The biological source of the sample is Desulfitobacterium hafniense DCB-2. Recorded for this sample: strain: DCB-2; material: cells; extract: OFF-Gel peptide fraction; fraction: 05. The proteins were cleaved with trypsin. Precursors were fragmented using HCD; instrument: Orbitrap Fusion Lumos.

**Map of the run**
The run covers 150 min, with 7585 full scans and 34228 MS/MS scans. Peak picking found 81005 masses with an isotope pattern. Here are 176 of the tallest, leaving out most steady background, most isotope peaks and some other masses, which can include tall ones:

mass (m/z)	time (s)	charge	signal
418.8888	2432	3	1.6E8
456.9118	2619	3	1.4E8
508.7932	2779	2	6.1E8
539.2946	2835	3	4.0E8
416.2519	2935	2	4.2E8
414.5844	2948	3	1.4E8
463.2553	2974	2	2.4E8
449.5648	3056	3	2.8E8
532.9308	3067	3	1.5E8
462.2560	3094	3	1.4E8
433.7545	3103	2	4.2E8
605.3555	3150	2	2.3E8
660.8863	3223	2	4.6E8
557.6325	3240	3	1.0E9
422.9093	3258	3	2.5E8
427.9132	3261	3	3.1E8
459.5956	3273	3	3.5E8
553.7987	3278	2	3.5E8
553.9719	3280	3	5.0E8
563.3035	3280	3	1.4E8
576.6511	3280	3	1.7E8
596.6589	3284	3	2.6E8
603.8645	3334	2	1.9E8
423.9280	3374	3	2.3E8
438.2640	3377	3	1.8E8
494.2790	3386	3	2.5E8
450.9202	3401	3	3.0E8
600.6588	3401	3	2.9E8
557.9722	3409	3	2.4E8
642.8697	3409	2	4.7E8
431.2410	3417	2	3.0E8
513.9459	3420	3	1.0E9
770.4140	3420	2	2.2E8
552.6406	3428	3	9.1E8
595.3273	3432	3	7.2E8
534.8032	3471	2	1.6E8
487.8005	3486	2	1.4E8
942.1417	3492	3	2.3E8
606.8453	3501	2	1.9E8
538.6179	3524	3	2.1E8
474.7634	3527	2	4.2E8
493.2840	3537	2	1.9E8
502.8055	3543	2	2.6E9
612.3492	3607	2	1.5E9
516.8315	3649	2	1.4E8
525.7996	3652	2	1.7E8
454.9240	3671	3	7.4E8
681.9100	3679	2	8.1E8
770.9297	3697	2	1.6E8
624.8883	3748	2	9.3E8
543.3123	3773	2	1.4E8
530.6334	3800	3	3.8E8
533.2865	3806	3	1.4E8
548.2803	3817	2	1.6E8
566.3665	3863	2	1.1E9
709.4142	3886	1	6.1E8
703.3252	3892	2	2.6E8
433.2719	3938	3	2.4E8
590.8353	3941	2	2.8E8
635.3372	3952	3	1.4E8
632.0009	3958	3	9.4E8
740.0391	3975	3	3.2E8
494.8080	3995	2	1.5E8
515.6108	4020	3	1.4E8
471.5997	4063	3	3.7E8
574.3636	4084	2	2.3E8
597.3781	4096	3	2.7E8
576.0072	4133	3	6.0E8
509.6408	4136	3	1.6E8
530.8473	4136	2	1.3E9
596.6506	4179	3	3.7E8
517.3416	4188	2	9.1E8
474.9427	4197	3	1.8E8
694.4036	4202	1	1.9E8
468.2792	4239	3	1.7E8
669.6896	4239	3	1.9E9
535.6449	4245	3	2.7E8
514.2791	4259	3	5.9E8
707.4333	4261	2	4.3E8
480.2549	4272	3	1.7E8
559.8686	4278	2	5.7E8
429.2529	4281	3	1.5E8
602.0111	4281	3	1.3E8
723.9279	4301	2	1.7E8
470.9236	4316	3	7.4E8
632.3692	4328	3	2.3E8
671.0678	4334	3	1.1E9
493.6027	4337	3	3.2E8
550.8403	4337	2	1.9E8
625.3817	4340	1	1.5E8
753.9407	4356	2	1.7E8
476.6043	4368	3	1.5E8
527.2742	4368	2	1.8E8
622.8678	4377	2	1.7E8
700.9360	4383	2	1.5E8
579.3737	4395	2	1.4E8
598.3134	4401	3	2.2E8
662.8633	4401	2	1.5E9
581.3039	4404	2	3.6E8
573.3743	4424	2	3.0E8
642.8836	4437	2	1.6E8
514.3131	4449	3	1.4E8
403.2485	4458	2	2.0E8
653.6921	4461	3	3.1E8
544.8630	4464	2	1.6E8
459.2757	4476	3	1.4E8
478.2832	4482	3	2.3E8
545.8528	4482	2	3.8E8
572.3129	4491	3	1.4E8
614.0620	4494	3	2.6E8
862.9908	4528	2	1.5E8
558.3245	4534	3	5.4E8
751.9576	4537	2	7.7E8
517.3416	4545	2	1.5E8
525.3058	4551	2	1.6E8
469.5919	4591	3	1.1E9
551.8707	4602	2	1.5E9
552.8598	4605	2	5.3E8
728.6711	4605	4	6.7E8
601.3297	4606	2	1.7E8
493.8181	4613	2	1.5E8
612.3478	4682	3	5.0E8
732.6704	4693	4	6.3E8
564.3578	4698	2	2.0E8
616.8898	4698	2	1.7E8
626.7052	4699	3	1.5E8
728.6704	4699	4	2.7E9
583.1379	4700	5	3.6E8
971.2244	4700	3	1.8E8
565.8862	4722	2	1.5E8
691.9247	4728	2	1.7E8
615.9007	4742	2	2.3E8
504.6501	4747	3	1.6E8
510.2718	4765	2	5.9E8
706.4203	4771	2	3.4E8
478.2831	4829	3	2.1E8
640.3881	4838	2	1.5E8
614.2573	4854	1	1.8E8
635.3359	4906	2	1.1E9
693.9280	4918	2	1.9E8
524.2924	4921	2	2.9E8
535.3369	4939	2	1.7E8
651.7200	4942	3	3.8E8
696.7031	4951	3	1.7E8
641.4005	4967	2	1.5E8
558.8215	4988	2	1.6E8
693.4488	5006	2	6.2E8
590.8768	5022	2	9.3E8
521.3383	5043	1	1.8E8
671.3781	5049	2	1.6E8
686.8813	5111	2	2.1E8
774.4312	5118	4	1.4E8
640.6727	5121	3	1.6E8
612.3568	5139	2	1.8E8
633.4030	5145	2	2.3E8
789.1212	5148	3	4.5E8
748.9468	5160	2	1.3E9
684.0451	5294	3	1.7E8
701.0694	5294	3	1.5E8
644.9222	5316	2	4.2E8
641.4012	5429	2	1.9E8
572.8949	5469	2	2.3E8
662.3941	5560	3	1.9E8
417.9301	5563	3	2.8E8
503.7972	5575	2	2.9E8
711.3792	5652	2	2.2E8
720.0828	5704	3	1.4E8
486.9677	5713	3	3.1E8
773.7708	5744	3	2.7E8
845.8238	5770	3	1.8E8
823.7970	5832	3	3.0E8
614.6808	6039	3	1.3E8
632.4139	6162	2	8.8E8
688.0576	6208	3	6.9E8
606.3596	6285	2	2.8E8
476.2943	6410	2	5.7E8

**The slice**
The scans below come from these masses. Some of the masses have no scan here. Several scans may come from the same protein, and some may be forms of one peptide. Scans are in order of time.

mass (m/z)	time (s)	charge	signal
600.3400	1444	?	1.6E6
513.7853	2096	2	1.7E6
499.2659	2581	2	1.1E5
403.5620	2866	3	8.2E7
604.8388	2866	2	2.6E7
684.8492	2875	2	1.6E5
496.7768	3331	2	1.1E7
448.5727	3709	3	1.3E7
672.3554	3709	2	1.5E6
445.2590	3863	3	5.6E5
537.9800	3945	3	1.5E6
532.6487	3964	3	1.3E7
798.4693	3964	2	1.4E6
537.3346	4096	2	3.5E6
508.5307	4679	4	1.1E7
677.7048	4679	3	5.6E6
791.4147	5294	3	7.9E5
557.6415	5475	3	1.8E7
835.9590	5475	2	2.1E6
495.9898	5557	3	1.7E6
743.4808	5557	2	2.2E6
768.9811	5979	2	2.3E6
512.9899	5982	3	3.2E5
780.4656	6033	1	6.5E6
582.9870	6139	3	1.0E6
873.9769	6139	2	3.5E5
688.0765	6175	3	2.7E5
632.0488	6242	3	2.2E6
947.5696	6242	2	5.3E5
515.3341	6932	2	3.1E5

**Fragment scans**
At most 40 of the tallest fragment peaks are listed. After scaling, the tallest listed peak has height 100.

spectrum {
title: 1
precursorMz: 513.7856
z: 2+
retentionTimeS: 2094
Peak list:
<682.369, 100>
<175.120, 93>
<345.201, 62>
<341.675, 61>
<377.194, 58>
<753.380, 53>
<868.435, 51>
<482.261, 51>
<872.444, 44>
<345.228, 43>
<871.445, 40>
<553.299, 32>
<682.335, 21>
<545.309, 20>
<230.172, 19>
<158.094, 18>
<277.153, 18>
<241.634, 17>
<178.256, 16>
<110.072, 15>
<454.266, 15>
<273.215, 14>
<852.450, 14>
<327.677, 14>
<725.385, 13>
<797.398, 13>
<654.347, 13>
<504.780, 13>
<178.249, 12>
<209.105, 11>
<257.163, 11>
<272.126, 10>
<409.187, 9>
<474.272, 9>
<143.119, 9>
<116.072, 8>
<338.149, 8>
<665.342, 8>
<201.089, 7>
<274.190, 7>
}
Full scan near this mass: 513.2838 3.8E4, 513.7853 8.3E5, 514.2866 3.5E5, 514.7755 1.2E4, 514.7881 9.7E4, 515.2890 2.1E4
Candidates:
1. (tmt)-DHAEAVR (prob. 99%)
Peak assignments: 110.07 [immonium H], 158.09 [y1-NH3], 175.12 [y1], 201.09 [int. AE], 209.11 [int. HA], 230.17 [tag ion], 257.16 [y2-NH3], 272.13 [int. AEA], 274.19 [y2], 338.15 [int. HAE], 341.68 [b4++], 345.20 [b1], 345.23 [y3], 377.19 [b5++], 409.19 [int. HAEA], 454.27 [a2], 474.27 [y4], 482.26 [b2], 504.78 [prec-H2O++], 545.31 [y5], 553.30 [b3], 665.34 [y6-NH3], 682.37 [y6], 725.39 [a5], 753.38 [b5], 852.45 [b6]

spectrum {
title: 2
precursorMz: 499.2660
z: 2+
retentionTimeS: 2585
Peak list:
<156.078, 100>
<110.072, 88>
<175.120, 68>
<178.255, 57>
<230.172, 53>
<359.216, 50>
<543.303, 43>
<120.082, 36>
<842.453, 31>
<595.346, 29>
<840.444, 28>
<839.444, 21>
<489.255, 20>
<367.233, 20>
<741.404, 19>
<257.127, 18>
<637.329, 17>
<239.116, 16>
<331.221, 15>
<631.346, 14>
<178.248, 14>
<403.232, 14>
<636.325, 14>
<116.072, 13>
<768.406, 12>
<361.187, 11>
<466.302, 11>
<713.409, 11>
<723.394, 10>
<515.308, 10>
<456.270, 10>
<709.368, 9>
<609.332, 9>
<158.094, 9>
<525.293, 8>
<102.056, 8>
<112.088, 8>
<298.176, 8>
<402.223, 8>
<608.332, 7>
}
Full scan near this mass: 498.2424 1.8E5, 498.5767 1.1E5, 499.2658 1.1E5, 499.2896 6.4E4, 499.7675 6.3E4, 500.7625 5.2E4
Candidates:
1. (tmt)-EPSPTTH (prob. 95%)
Peak assignments: 102.06 [immonium E], 110.07 [immonium H], 156.08 [y1], 230.17 [tag ion], 239.12 [y2-H2O], 257.13 [y2], 331.22 [a1], 359.22 [b1], 456.27 [b2], 515.31 [a3], 525.29 [b3-H2O], 543.30 [b3], 713.41 [a5], 723.39 [b5-H2O], 741.40 [b5], 842.45 [b6]

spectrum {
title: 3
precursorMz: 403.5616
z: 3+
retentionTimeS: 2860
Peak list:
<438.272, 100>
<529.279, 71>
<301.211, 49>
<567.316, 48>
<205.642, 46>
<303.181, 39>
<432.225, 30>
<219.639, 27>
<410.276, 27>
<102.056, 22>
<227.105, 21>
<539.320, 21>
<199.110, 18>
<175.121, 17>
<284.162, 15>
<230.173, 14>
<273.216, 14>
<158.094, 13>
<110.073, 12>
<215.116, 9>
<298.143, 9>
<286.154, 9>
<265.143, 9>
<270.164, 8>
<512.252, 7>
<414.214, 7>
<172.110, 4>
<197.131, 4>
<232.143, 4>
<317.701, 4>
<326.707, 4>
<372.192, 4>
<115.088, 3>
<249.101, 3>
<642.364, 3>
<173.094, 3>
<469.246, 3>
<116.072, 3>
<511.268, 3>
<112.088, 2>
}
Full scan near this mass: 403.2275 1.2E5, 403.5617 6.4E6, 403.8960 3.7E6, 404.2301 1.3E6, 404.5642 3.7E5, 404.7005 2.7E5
Candidates:
1. (tmt)-AHEIPEAGR (prob. 99%)
Peak assignments: 102.06 [immonium E], 110.07 [immonium H], 112.09 [immonium R-NH3], 158.09 [y1-NH3], 175.12 [y1], 199.11 [int. PE-CO], 215.12 [y2-NH3], 219.64 [b2++], 227.11 [int. PE], 230.17 [tag ion], 232.14 [y2], 265.14 [y5++], 273.22 [a1], 284.16 [b3++], 286.15 [y3-NH3], 298.14 [int. PEA], 301.21 [b1], 303.18 [y3], 410.28 [a2], 414.21 [y4-H2O], 432.23 [y4], 438.27 [b2], 511.27 [y5-H2O], 512.25 [y5-NH3], 529.28 [y5], 539.32 [a3], 567.32 [b3], 642.36 [y6]

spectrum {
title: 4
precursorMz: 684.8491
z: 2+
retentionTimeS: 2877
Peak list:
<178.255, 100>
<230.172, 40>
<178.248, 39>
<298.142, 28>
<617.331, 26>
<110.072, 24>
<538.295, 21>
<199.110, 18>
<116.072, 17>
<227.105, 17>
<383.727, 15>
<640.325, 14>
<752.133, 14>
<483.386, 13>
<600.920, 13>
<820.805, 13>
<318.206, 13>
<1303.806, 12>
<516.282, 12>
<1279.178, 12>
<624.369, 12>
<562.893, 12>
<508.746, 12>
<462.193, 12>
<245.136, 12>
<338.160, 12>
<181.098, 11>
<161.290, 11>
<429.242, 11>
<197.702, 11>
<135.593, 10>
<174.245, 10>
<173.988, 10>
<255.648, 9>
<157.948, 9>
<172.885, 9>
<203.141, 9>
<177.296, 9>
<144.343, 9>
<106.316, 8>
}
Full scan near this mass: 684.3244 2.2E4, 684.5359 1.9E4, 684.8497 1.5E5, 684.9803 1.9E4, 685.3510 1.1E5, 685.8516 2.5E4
Candidates: unidentified

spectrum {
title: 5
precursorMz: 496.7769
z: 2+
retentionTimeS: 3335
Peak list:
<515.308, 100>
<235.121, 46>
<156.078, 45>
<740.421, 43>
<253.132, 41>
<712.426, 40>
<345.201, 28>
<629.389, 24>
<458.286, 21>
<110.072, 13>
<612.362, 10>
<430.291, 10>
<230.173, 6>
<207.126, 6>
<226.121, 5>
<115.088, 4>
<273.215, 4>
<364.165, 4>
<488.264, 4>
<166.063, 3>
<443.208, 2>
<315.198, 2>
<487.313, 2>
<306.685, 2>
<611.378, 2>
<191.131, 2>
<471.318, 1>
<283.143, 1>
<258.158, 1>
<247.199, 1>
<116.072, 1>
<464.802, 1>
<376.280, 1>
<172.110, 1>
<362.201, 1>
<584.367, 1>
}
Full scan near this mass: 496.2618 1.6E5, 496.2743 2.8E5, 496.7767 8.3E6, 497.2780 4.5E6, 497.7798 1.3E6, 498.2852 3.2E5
Candidates:
1. (tmt)-DLGPQPH (prob. 99%)
Peak assignments: 110.07 [immonium H], 156.08 [y1], 226.12 [int. PQ], 230.17 [tag ion], 235.12 [y2-H2O], 253.13 [y2], 283.14 [int. GPQ], 345.20 [b1], 364.17 [y3-NH3], 430.29 [a2], 458.29 [b2], 487.31 [a3], 488.26 [prec-NH3++], 515.31 [b3], 584.37 [a4], 612.36 [b4], 712.43 [a5], 740.42 [b5]

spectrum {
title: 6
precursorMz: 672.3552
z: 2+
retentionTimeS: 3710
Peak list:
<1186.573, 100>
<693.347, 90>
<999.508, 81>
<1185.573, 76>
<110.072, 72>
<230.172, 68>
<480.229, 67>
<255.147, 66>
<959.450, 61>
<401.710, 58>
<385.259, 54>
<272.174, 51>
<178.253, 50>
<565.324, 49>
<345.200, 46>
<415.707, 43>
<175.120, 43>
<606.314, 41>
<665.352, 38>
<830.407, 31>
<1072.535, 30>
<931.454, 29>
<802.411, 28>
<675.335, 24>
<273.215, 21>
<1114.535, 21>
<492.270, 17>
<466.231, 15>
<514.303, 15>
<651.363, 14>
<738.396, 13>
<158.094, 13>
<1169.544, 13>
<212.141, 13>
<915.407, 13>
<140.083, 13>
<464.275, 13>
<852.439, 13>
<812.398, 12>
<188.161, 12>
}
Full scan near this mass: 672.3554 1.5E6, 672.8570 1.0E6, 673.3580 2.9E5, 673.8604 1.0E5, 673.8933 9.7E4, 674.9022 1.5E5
Candidates:
1. (tmt)-DFNSHELPR (prob. 99%)
Peak assignments: 110.07 [immonium H], 158.09 [y1-NH3], 175.12 [y1], 230.17 [tag ion], 255.15 [y2-NH3], 272.17 [y2], 345.20 [b1], 385.26 [y3], 415.71 [b5++], 464.28 [a2], 480.23 [b6++], 492.27 [b2], 514.30 [y4], 606.31 [b3], 651.36 [y5], 665.35 [a4], 675.34 [b4-H2O], 693.35 [b4], 738.40 [y6], 802.41 [a5], 812.40 [b5-H2O], 830.41 [b5], 852.44 [y7], 931.45 [a6], 959.45 [b6], 999.51 [y8], 1072.54 [b7]

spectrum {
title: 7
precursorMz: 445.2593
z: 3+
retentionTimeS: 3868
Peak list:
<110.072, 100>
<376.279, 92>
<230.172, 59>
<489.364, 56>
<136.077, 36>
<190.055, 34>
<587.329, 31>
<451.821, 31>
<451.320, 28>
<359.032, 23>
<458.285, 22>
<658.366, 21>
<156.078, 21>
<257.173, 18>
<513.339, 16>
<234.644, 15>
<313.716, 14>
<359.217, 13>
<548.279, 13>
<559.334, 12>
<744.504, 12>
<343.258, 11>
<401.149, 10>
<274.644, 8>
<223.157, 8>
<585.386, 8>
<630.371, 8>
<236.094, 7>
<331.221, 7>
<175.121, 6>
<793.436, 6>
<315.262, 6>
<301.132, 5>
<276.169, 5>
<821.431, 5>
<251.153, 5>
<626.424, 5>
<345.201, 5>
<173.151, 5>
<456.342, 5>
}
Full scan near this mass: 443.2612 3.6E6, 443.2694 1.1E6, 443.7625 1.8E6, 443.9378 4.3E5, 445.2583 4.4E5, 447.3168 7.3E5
Candidates:
1. (tmt)-LDEAYHK(tmt) (prob. 99%)
Peak assignments: 110.07 [immonium H], 136.08 [immonium Y], 230.17 [tag ion], 257.17 [y2++], 301.13 [int. YH], 315.26 [a1], 343.26 [b1], 376.28 [y1], 458.29 [b2], 513.34 [y2], 559.33 [a3], 587.33 [b3], 630.37 [a4], 658.37 [b4], 793.44 [a5], 821.43 [b5]

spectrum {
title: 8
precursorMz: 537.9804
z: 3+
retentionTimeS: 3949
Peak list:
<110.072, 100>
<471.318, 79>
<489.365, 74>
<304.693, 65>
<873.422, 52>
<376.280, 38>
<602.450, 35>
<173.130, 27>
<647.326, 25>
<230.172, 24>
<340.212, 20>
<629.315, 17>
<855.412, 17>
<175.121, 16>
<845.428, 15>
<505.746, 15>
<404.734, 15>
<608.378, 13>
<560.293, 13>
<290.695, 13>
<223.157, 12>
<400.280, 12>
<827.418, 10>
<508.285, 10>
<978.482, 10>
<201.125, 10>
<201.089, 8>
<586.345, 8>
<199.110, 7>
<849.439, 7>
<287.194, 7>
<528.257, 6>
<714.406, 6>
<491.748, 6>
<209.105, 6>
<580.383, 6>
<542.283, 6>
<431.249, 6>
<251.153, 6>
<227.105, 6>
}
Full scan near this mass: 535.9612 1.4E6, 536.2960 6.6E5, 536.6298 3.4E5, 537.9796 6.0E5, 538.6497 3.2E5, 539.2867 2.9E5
Candidates: none found

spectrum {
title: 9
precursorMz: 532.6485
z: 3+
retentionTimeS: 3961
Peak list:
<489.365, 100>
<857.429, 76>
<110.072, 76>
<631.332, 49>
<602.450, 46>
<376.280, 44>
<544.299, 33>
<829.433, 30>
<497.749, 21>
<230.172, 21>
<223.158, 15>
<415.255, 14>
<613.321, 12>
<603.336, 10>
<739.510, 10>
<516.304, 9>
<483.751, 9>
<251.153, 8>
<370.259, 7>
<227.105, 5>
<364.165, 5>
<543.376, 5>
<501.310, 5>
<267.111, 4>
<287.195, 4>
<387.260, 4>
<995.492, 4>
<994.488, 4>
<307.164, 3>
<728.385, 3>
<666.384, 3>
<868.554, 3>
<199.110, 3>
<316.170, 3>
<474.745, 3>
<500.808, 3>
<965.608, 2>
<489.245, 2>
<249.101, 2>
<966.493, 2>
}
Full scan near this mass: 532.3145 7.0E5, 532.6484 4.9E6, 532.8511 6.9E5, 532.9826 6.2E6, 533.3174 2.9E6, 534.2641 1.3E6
Candidates:
1. (tmt)-GQESPEHILK(tmt) (prob. 99%)
Peak assignments: 110.07 [immonium H], 199.11 [int. PE-CO], 223.16 [int. HI-CO], 227.11 [int. PE], 230.17 [tag ion], 249.10 [int. EH-H2O], 251.15 [int. HI], 267.11 [int. EH], 287.20 [b1], 364.17 [int. PEH], 370.26 [y4++], 376.28 [y1], 387.26 [a2], 415.26 [b2], 489.37 [y2], 497.75 [b7++], 516.30 [a3], 544.30 [b3], 602.45 [y3], 603.34 [a4], 613.32 [b4-H2O], 631.33 [b4], 728.39 [b5], 739.51 [y4], 829.43 [a6], 857.43 [b6], 868.55 [y5], 965.61 [y6], 966.49 [a7], 994.49 [b7], 995.49 [b7 13C]

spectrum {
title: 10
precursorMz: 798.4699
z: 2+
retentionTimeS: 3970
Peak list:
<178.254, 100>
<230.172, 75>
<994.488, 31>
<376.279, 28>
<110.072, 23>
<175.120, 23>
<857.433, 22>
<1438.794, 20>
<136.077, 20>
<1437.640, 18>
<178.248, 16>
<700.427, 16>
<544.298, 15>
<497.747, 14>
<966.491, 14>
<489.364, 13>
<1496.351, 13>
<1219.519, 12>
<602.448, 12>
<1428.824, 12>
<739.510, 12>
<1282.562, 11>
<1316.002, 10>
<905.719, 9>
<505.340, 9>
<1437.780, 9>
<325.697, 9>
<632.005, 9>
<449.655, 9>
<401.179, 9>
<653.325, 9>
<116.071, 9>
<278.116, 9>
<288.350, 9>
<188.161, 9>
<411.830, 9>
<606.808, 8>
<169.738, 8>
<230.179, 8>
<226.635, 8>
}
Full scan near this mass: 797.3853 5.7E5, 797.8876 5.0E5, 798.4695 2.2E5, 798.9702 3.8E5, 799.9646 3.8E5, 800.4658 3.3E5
The same neutral mass as scan 9, at another charge and at about the same time. Shared peaks include scan 9's b3, b6, b7, b7++, y1, y2, y3 and y4.
Candidates:
1. (tmt)-GQESPEHILK(tmt) (prob. 99%)
Peak assignments: 110.07 [immonium H], 230.17 [tag ion], 376.28 [y1], 489.36 [y2], 497.75 [b7++], 544.30 [b3], 602.45 [y3], 739.51 [y4], 857.43 [b6], 966.49 [a7], 994.49 [b7]

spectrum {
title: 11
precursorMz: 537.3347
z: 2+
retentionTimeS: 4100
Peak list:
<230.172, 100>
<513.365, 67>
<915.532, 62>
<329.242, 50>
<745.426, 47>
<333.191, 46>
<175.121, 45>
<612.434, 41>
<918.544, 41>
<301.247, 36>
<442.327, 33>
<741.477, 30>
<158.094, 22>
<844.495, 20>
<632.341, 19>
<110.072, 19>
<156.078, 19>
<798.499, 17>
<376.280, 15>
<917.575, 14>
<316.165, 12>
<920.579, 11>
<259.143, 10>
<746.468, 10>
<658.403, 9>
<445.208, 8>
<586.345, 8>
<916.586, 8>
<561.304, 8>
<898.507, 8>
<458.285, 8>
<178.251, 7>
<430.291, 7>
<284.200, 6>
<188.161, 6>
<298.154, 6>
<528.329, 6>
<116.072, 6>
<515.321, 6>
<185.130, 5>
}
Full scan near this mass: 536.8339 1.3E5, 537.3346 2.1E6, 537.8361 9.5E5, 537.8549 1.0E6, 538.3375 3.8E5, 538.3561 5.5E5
Candidates:
1. (tmt)-VIAVEGTR (prob. 99%)
Peak assignments: 158.09 [y1-NH3], 175.12 [y1], 185.13 [int. IA], 230.17 [tag ion], 259.14 [y2-NH3], 284.20 [int. IAV], 301.25 [a1], 316.17 [y3-NH3], 329.24 [b1], 333.19 [y3], 442.33 [b2], 445.21 [y4-NH3], 513.37 [b3], 528.33 [prec-H2O++], 561.30 [y5], 612.43 [b4], 632.34 [y6], 741.48 [b5], 745.43 [y7], 798.50 [b6]

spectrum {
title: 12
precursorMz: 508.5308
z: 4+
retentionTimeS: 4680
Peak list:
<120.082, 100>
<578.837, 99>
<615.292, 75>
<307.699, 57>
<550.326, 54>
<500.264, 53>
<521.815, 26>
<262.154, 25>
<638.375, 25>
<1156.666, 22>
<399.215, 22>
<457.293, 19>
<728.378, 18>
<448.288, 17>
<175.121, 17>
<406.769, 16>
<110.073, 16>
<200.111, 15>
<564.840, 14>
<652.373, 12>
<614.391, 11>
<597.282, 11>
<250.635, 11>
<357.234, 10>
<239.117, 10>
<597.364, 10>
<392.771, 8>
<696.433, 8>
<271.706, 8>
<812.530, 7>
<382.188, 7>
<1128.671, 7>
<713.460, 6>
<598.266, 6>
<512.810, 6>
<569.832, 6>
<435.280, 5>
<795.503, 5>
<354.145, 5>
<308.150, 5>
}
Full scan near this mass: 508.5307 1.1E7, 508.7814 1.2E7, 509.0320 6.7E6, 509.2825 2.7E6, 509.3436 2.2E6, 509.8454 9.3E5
Candidates:
1. (tmt)-RLDVVTEGGFIDTHSR (prob. 99%)
Peak assignments: 110.07 [immonium H], 120.08 [immonium F], 175.12 [y1], 200.11 [y3++], 239.12 [int. TH], 250.64 [y4++], 262.15 [y2], 307.70 [b3++], 308.15 [y5++], 354.15 [int. DTH], 357.23 [b4++], 382.19 [y3-NH3], 399.22 [y3], 406.77 [b5++], 448.29 [b6-H2O++], 457.29 [b6++], 500.26 [y4], 512.81 [b7-H2O++], 521.82 [b7++], 550.33 [b8++], 569.83 [b9-H2O++], 578.84 [b9++], 597.28 [y5-H2O], 597.36 [b3-NH3], 598.27 [y5-NH3], 614.39 [b3], 615.29 [y5], 652.37 [b10++], 696.43 [b4-NH3], 713.46 [b4], 728.38 [y6], 795.50 [b5-NH3], 812.53 [b5], 1128.67 [a9], 1156.67 [b9]

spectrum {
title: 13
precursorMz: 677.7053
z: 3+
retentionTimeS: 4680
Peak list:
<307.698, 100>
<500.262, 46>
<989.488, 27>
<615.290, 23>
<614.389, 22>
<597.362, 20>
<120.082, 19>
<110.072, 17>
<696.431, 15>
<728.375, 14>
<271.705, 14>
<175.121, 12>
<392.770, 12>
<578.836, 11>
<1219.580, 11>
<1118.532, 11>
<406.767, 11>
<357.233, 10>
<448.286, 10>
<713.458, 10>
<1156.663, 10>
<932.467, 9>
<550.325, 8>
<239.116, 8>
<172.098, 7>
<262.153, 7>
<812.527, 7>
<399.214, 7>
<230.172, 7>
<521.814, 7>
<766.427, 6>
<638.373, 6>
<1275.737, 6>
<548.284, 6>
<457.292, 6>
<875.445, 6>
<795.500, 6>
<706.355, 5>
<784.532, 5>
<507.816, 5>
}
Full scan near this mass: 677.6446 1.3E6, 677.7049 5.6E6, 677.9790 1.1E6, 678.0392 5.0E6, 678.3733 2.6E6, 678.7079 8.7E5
The same neutral mass as scan 12, at another charge and at about the same time. The peaks in common include that scan's b9, b9++, y1, y2, y3, y4, y5 and y6.
Candidates:
1. (tmt)-RLDVVTEGGFIDTHSR (prob. 99%)
Peak assignments: 110.07 [immonium H], 120.08 [immonium F], 175.12 [y1], 230.17 [tag ion], 239.12 [int. TH], 262.15 [y2], 307.70 [b3++], 357.23 [b4++], 399.21 [y3], 406.77 [b5++], 448.29 [b6-H2O++], 457.29 [b6++], 500.26 [y4], 521.81 [b7++], 550.33 [b8++], 578.84 [b9++], 597.36 [b3-NH3], 614.39 [b3], 615.29 [y5], 696.43 [b4-NH3], 713.46 [b4], 728.38 [y6], 766.43 [b12++], 784.53 [a5], 795.50 [b5-NH3], 812.53 [b5], 875.45 [y7], 932.47 [y8], 989.49 [y9], 1118.53 [y10], 1156.66 [b9], 1219.58 [y11]

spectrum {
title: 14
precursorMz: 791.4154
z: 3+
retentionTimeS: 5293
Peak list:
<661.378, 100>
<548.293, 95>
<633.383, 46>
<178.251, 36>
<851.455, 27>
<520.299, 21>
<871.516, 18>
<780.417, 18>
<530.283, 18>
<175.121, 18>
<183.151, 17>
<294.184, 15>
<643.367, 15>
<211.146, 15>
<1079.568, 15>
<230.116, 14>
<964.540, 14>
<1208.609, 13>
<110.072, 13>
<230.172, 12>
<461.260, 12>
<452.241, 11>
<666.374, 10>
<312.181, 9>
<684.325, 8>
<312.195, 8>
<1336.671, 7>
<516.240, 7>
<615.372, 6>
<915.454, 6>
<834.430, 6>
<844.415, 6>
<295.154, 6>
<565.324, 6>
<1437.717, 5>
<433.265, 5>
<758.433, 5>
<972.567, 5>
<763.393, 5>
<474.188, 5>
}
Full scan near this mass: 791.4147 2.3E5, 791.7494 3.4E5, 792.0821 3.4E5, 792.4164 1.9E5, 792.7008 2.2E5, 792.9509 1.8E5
Candidates:
1. (tmt)-GSSSIPLTQEDIANTLGM(ox)HR (prob. 99%)
Peak assignments: 110.07 [immonium H], 175.12 [y1], 183.15 [int. IP-CO], 211.15 [int. IP], 230.12 [y3++], 230.17 [tag ion], 294.18 [int. PLT-H2O], 295.15 [y2-NH3], 312.18 [y2], 312.20 [int. PLT], 433.27 [a3], 452.24 [y4-CH4SO], 461.26 [b3], 474.19 [int. TQED], 516.24 [y4], 520.30 [a4], 530.28 [b4-H2O], 548.29 [b4], 565.32 [y5-CH4SO], 633.38 [a5], 643.37 [b5-H2O], 661.38 [b5], 666.37 [y6-CH4SO], 684.33 [int. PLTQED], 758.43 [b6], 780.42 [y7-CH4SO], 844.42 [y7], 851.46 [y8-CH4SO], 871.52 [b7], 915.45 [y8], 964.54 [y9-CH4SO], 972.57 [b8], 1079.57 [y10-CH4SO], 1208.61 [y11-CH4SO], 1336.67 [y12-CH4SO], 1437.72 [y13-CH4SO]

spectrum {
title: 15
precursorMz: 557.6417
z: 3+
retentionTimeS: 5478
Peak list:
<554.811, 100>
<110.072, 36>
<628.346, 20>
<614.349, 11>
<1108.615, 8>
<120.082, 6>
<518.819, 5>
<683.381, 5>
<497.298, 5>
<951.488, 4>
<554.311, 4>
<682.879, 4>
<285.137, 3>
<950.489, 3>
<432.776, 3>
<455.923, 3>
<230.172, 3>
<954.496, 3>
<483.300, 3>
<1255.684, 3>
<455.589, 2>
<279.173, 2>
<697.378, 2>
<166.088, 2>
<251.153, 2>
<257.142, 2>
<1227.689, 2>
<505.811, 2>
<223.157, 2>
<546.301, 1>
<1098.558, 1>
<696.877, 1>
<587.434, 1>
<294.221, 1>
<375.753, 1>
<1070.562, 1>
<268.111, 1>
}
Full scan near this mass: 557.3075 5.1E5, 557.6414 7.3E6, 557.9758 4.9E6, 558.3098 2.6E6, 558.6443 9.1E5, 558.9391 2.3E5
Candidates:
1. (tmt)-K(tmt)YNEDFHLF (prob. 99%)
Peak assignments: 110.07 [immonium H], 120.08 [immonium F], 166.09 [y1], 223.16 [int. HL-CO], 230.17 [tag ion], 251.15 [int. HL], 257.14 [int. FH-CO], 279.17 [y2], 285.14 [int. FH], 294.22 [b1++], 375.75 [b2++], 432.78 [b3++], 497.30 [b4++], 546.30 [b5-NH3++], 554.81 [b5++], 587.43 [b1], 628.35 [b6++], 696.88 [b7++], 697.38 [b7++ 13C], 1108.62 [b5], 1227.69 [a6], 1255.68 [b6]

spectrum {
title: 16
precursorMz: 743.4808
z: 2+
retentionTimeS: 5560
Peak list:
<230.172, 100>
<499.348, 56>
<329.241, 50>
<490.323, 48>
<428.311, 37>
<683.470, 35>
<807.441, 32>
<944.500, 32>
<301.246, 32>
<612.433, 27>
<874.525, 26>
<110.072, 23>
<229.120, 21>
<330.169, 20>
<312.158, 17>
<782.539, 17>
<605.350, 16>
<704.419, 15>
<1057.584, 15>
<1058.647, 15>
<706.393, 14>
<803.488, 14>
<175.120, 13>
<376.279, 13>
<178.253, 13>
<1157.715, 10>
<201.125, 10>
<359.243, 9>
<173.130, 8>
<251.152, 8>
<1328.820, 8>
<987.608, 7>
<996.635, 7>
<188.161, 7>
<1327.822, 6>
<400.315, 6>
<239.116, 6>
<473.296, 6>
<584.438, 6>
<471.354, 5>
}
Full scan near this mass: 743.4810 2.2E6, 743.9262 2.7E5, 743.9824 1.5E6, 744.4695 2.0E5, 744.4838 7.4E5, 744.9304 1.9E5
Candidates:
1. (tmt)-VVAIAVVDNK(tmt) (prob. 99%)
Peak assignments: 230.17 [tag ion], 301.25 [a1], 329.24 [b1], 376.28 [y1], 400.32 [a2], 428.31 [b2], 471.35 [a3], 473.30 [y2-NH3], 490.32 [y2], 499.35 [b3], 584.44 [a4], 605.35 [y3], 612.43 [b4], 683.47 [b5], 704.42 [y4], 782.54 [b6], 803.49 [y5], 874.53 [y6], 987.61 [y7], 996.64 [b8], 1058.65 [y8], 1157.72 [y9]

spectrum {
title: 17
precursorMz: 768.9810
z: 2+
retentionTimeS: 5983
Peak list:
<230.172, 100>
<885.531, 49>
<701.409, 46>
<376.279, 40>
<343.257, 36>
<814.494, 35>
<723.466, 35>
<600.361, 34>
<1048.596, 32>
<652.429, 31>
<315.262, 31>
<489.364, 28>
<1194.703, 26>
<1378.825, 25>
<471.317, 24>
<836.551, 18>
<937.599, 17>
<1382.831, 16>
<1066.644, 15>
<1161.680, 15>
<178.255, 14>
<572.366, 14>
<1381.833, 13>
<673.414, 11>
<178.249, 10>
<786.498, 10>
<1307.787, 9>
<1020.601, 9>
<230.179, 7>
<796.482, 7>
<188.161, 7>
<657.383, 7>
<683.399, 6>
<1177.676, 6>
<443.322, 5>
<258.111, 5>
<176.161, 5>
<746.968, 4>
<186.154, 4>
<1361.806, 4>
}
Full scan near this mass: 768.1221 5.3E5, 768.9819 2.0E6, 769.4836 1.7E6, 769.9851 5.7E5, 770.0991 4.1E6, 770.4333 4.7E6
Candidates:
1. (tmt)-IQETIAYLK(tmt) (prob. 99%)
Peak assignments: 230.17 [tag ion], 258.11 [int. QE], 315.26 [a1], 343.26 [b1], 376.28 [y1], 443.32 [a2], 471.32 [b2], 489.36 [y2], 572.37 [a3], 600.36 [b3], 652.43 [y3], 673.41 [a4], 683.40 [b4-H2O], 701.41 [b4], 723.47 [y4], 786.50 [a5], 796.48 [b5-H2O], 814.49 [b5], 836.55 [y5], 885.53 [b6], 937.60 [y6], 1020.60 [a7], 1048.60 [b7], 1066.64 [y7], 1161.68 [b8], 1177.68 [y8-NH3], 1194.70 [y8]

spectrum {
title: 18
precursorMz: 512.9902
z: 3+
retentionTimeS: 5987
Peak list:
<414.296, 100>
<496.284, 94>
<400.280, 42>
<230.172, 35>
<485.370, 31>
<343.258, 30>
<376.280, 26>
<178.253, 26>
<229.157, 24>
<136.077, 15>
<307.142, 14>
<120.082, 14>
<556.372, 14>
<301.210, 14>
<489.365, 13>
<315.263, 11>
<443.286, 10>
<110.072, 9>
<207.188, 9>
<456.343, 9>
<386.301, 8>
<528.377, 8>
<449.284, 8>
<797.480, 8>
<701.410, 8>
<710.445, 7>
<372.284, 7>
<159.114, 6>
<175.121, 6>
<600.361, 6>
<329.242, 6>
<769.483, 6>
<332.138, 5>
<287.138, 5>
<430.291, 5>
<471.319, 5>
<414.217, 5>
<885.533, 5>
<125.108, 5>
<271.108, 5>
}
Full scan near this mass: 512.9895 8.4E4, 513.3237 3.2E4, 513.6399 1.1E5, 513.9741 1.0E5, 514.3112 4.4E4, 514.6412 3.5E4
Same neutral mass as scan 17, at another charge and at about the same time. Shared peaks include that scan's b1, b2, b3, b4, b6, y1 and y2.
Candidates:
1. (tmt)-IQETIAYLK(tmt) (prob. 99%)
Peak assignments: 136.08 [immonium Y], 230.17 [tag ion], 315.26 [a1], 343.26 [b1], 376.28 [y1], 471.32 [b2], 489.37 [y2], 600.36 [b3], 701.41 [b4], 885.53 [b6]

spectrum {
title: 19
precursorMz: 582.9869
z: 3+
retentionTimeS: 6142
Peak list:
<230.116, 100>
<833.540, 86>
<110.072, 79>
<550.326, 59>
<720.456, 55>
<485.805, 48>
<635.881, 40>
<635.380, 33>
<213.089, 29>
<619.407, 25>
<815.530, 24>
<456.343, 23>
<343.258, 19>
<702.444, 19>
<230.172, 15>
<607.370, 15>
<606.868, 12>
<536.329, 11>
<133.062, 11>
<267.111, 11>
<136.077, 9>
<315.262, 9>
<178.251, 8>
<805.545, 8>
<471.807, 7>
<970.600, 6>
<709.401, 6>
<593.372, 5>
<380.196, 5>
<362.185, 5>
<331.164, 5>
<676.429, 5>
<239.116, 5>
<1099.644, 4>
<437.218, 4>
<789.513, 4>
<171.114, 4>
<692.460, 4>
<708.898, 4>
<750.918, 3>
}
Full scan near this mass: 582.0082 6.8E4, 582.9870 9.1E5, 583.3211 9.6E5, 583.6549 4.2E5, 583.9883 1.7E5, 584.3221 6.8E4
Candidates:
1. (tmt)-IIYTLHELGM(ox)TPN (prob. 99%)
Peak assignments: 110.07 [immonium H], 133.06 [y1], 136.08 [immonium Y], 171.11 [int. LG], 213.09 [y2-NH3], 230.12 [y2], 230.17 [tag ion], 239.12 [int. HE-CO], 267.11 [int. HE], 315.26 [a1], 331.16 [y3], 343.26 [b1], 362.19 [int. LHE-H2O], 380.20 [int. LHE], 437.22 [int. HELG], 456.34 [b2], 485.81 [b6++], 550.33 [b7++], 606.87 [b8++], 607.37 [b8++ 13C], 619.41 [b3], 635.38 [b9++], 635.88 [b9++ 13C], 692.46 [a4], 702.44 [b4-H2O], 708.90 [b10++], 709.40 [b10++ 13C], 720.46 [b4], 805.55 [a5], 815.53 [b5-H2O], 833.54 [b5], 970.60 [b6], 1099.64 [b7]

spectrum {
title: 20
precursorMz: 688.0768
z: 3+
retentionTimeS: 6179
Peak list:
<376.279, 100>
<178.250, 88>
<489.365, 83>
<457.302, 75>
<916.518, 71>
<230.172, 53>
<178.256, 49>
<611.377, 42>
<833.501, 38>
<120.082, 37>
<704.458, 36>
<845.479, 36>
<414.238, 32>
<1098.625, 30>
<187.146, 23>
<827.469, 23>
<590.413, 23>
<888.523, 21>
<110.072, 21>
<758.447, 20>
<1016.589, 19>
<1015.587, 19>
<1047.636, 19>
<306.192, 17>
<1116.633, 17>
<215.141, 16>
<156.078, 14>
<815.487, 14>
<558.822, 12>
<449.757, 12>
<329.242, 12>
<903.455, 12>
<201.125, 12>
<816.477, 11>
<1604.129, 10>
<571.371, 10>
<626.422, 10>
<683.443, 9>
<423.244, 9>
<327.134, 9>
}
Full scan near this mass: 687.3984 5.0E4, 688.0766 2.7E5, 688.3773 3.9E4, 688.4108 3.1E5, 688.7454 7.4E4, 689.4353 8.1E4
Candidates:
1. (tmt)-VQPGFSAVTIENTLK(tmt) (prob. 99%)
Peak assignments: 120.08 [immonium F], 187.15 [int. TI-CO], 201.13 [int. VT], 215.14 [int. TI], 230.17 [tag ion], 329.24 [b1], 376.28 [y1], 457.30 [b2], 489.37 [y2], 590.41 [y3], 611.38 [b4], 704.46 [y4], 758.45 [b5], 815.49 [y5-H2O], 816.48 [y5-NH3], 827.47 [b6-H2O], 833.50 [y5], 845.48 [b6], 888.52 [a7], 916.52 [b7], 1015.59 [b8], 1016.59 [b8 13C], 1047.64 [y7], 1098.63 [b9-H2O], 1116.63 [b9]
Looks chimeric with: (tmt)-IVEDC(cam)GFLTIGHLK(tmt) (3+), giving 571.37 [b3], 626.42 [y3], 683.44 [y4], 903.46 [b6]

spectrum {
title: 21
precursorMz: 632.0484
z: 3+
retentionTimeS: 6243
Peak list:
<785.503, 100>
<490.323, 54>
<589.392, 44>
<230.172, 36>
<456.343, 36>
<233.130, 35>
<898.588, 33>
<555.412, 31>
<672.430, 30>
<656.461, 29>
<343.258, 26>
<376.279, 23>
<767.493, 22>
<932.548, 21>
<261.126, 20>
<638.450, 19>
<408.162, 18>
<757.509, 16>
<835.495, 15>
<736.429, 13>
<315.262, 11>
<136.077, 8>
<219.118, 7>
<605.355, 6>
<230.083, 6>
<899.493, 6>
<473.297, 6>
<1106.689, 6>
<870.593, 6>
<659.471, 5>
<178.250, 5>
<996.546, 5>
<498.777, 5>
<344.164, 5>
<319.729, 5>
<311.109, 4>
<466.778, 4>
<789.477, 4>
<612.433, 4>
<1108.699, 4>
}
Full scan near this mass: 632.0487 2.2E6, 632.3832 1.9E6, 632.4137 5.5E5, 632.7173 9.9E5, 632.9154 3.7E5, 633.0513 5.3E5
Candidates:
1. (tmt)-IIVTEIPYM(ox)VNK(tmt) (prob. 99%)
Peak assignments: 136.08 [immonium Y], 230.17 [tag ion], 233.13 [int. PY-CO], 261.13 [int. PY], 311.11 [int. YM(ox)], 315.26 [a1], 343.26 [b1], 376.28 [y1], 408.16 [int. PYM(ox)], 456.34 [b2], 466.78 [y6-CH4SO++], 473.30 [y2-NH3], 490.32 [y2], 498.78 [y6++], 555.41 [b3], 589.39 [y3], 638.45 [b4-H2O], 656.46 [b4], 672.43 [y4-CH4SO], 736.43 [y4], 757.51 [a5], 767.49 [b5-H2O], 785.50 [b5], 835.50 [y5-CH4SO], 870.59 [a6], 898.59 [b6], 899.49 [y5], 932.55 [y6-CH4SO], 996.55 [y6]

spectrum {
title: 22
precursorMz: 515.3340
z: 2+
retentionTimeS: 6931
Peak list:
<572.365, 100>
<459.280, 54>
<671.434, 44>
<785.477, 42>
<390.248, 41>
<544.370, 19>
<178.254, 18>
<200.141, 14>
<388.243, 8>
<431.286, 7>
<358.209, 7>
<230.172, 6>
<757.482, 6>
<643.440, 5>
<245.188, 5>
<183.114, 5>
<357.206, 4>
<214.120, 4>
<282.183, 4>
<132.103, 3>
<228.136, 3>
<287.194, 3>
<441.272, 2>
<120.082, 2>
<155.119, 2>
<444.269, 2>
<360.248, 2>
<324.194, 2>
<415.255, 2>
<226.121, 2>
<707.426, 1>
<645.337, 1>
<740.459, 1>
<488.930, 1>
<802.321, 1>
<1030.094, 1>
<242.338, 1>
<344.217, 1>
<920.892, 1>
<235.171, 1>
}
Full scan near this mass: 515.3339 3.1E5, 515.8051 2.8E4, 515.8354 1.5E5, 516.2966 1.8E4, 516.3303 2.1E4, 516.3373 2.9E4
Candidates:
1. (tmt)-GTALVNLL (prob. 99%)
Peak assignments: 132.10 [y1], 200.14 [int. NL-CO], 214.12 [int. VN], 228.14 [int. NL], 230.17 [tag ion], 245.19 [y2], 287.19 [b1], 360.25 [a2], 388.24 [b2], 431.29 [a3], 441.27 [b3-H2O], 459.28 [b3], 544.37 [a4], 572.37 [b4], 643.44 [a5], 671.43 [b5], 757.48 [a6], 785.48 [b6]

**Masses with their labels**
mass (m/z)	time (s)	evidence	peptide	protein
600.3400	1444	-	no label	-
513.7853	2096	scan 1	(tmt)-DHAEAVR	GTP cyclohydrolase 1 type 2 homolog (B8FTX9)
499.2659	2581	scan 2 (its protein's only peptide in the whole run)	(tmt)-EPSPTTH	DNA binding domain protein, excisionase family (B8FRD1) (rests on one peptide)
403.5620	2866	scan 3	(tmt)-AHEIPEAGR	gyrA
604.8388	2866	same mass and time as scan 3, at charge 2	(tmt)-AHEIPEAGR	gyrA
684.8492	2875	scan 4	no label	-
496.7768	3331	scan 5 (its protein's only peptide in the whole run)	(tmt)-DLGPQPH	Amino acid permease-associated region (B8FVB0) (rests on one peptide)
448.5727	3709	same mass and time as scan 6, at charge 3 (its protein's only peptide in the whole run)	(tmt)-DFNSHELPR	moaA (rests on one peptide)
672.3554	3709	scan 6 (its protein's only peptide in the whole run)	(tmt)-DFNSHELPR	moaA (rests on one peptide)
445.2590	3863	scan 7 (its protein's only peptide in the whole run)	(tmt)-LDEAYHK(tmt)	Protein export cytoplasm protein SecA ATPase RNA helicase (B8G156) (rests on one peptide)
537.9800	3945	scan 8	no label	-
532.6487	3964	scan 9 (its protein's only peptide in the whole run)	(tmt)-GQESPEHILK(tmt)	Cell division protein ZapA (B8G0M0) (rests on one peptide)
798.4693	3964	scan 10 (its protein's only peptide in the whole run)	(tmt)-GQESPEHILK(tmt)	Cell division protein ZapA (B8G0M0) (rests on one peptide)
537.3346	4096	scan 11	(tmt)-VIAVEGTR	Uncharacterized protein (B8FYK0)
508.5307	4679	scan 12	(tmt)-RLDVVTEGGFIDTHSR	Uncharacterized protein (B8FYK0)
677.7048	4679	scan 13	(tmt)-RLDVVTEGGFIDTHSR	Uncharacterized protein (B8FYK0)
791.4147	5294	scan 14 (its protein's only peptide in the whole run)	(tmt)-GSSSIPLTQEDIANTLGM(ox)HR	Transcriptional regulator, Crp/Fnr family (B8FPV6) (rests on one peptide)
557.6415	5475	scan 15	(tmt)-K(tmt)YNEDFHLF	gyrA
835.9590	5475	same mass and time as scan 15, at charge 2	(tmt)-K(tmt)YNEDFHLF	gyrA
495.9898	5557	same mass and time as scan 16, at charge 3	(tmt)-VVAIAVVDNK(tmt)	gyrA
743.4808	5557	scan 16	(tmt)-VVAIAVVDNK(tmt)	gyrA
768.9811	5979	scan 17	(tmt)-IQETIAYLK(tmt)	gyrA
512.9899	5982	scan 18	(tmt)-IQETIAYLK(tmt)	gyrA
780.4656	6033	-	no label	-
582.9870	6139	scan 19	(tmt)-IIYTLHELGM(ox)TPN	gyrA
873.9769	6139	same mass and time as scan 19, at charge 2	(tmt)-IIYTLHELGM(ox)TPN	gyrA
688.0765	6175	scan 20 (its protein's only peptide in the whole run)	(tmt)-VQPGFSAVTIENTLK(tmt)	Acriflavin resistance protein (B8G1J8) (rests on one peptide)
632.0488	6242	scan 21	(tmt)-IIVTEIPYM(ox)VNK(tmt)	gyrA
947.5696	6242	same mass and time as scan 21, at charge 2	(tmt)-IIVTEIPYM(ox)VNK(tmt)	gyrA
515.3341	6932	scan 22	(tmt)-GTALVNLL	gyrA

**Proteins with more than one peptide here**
- Scans 3, 15, 16, 17, 18, 19, 21 and 22: 7 peptides of DNA gyrase subunit A (gyrA, B8FXX1). These scans cover residues 50-62, 261-272, 449-457, 572-580, 584-591, 608-616 and 802-811 of its 828 residues.
- Scans 11, 12 and 13: 2 peptides of Uncharacterized protein (Dhaf_2900, B8FYK0). These scans cover residues 126-141 and 144-151 of its 158 residues.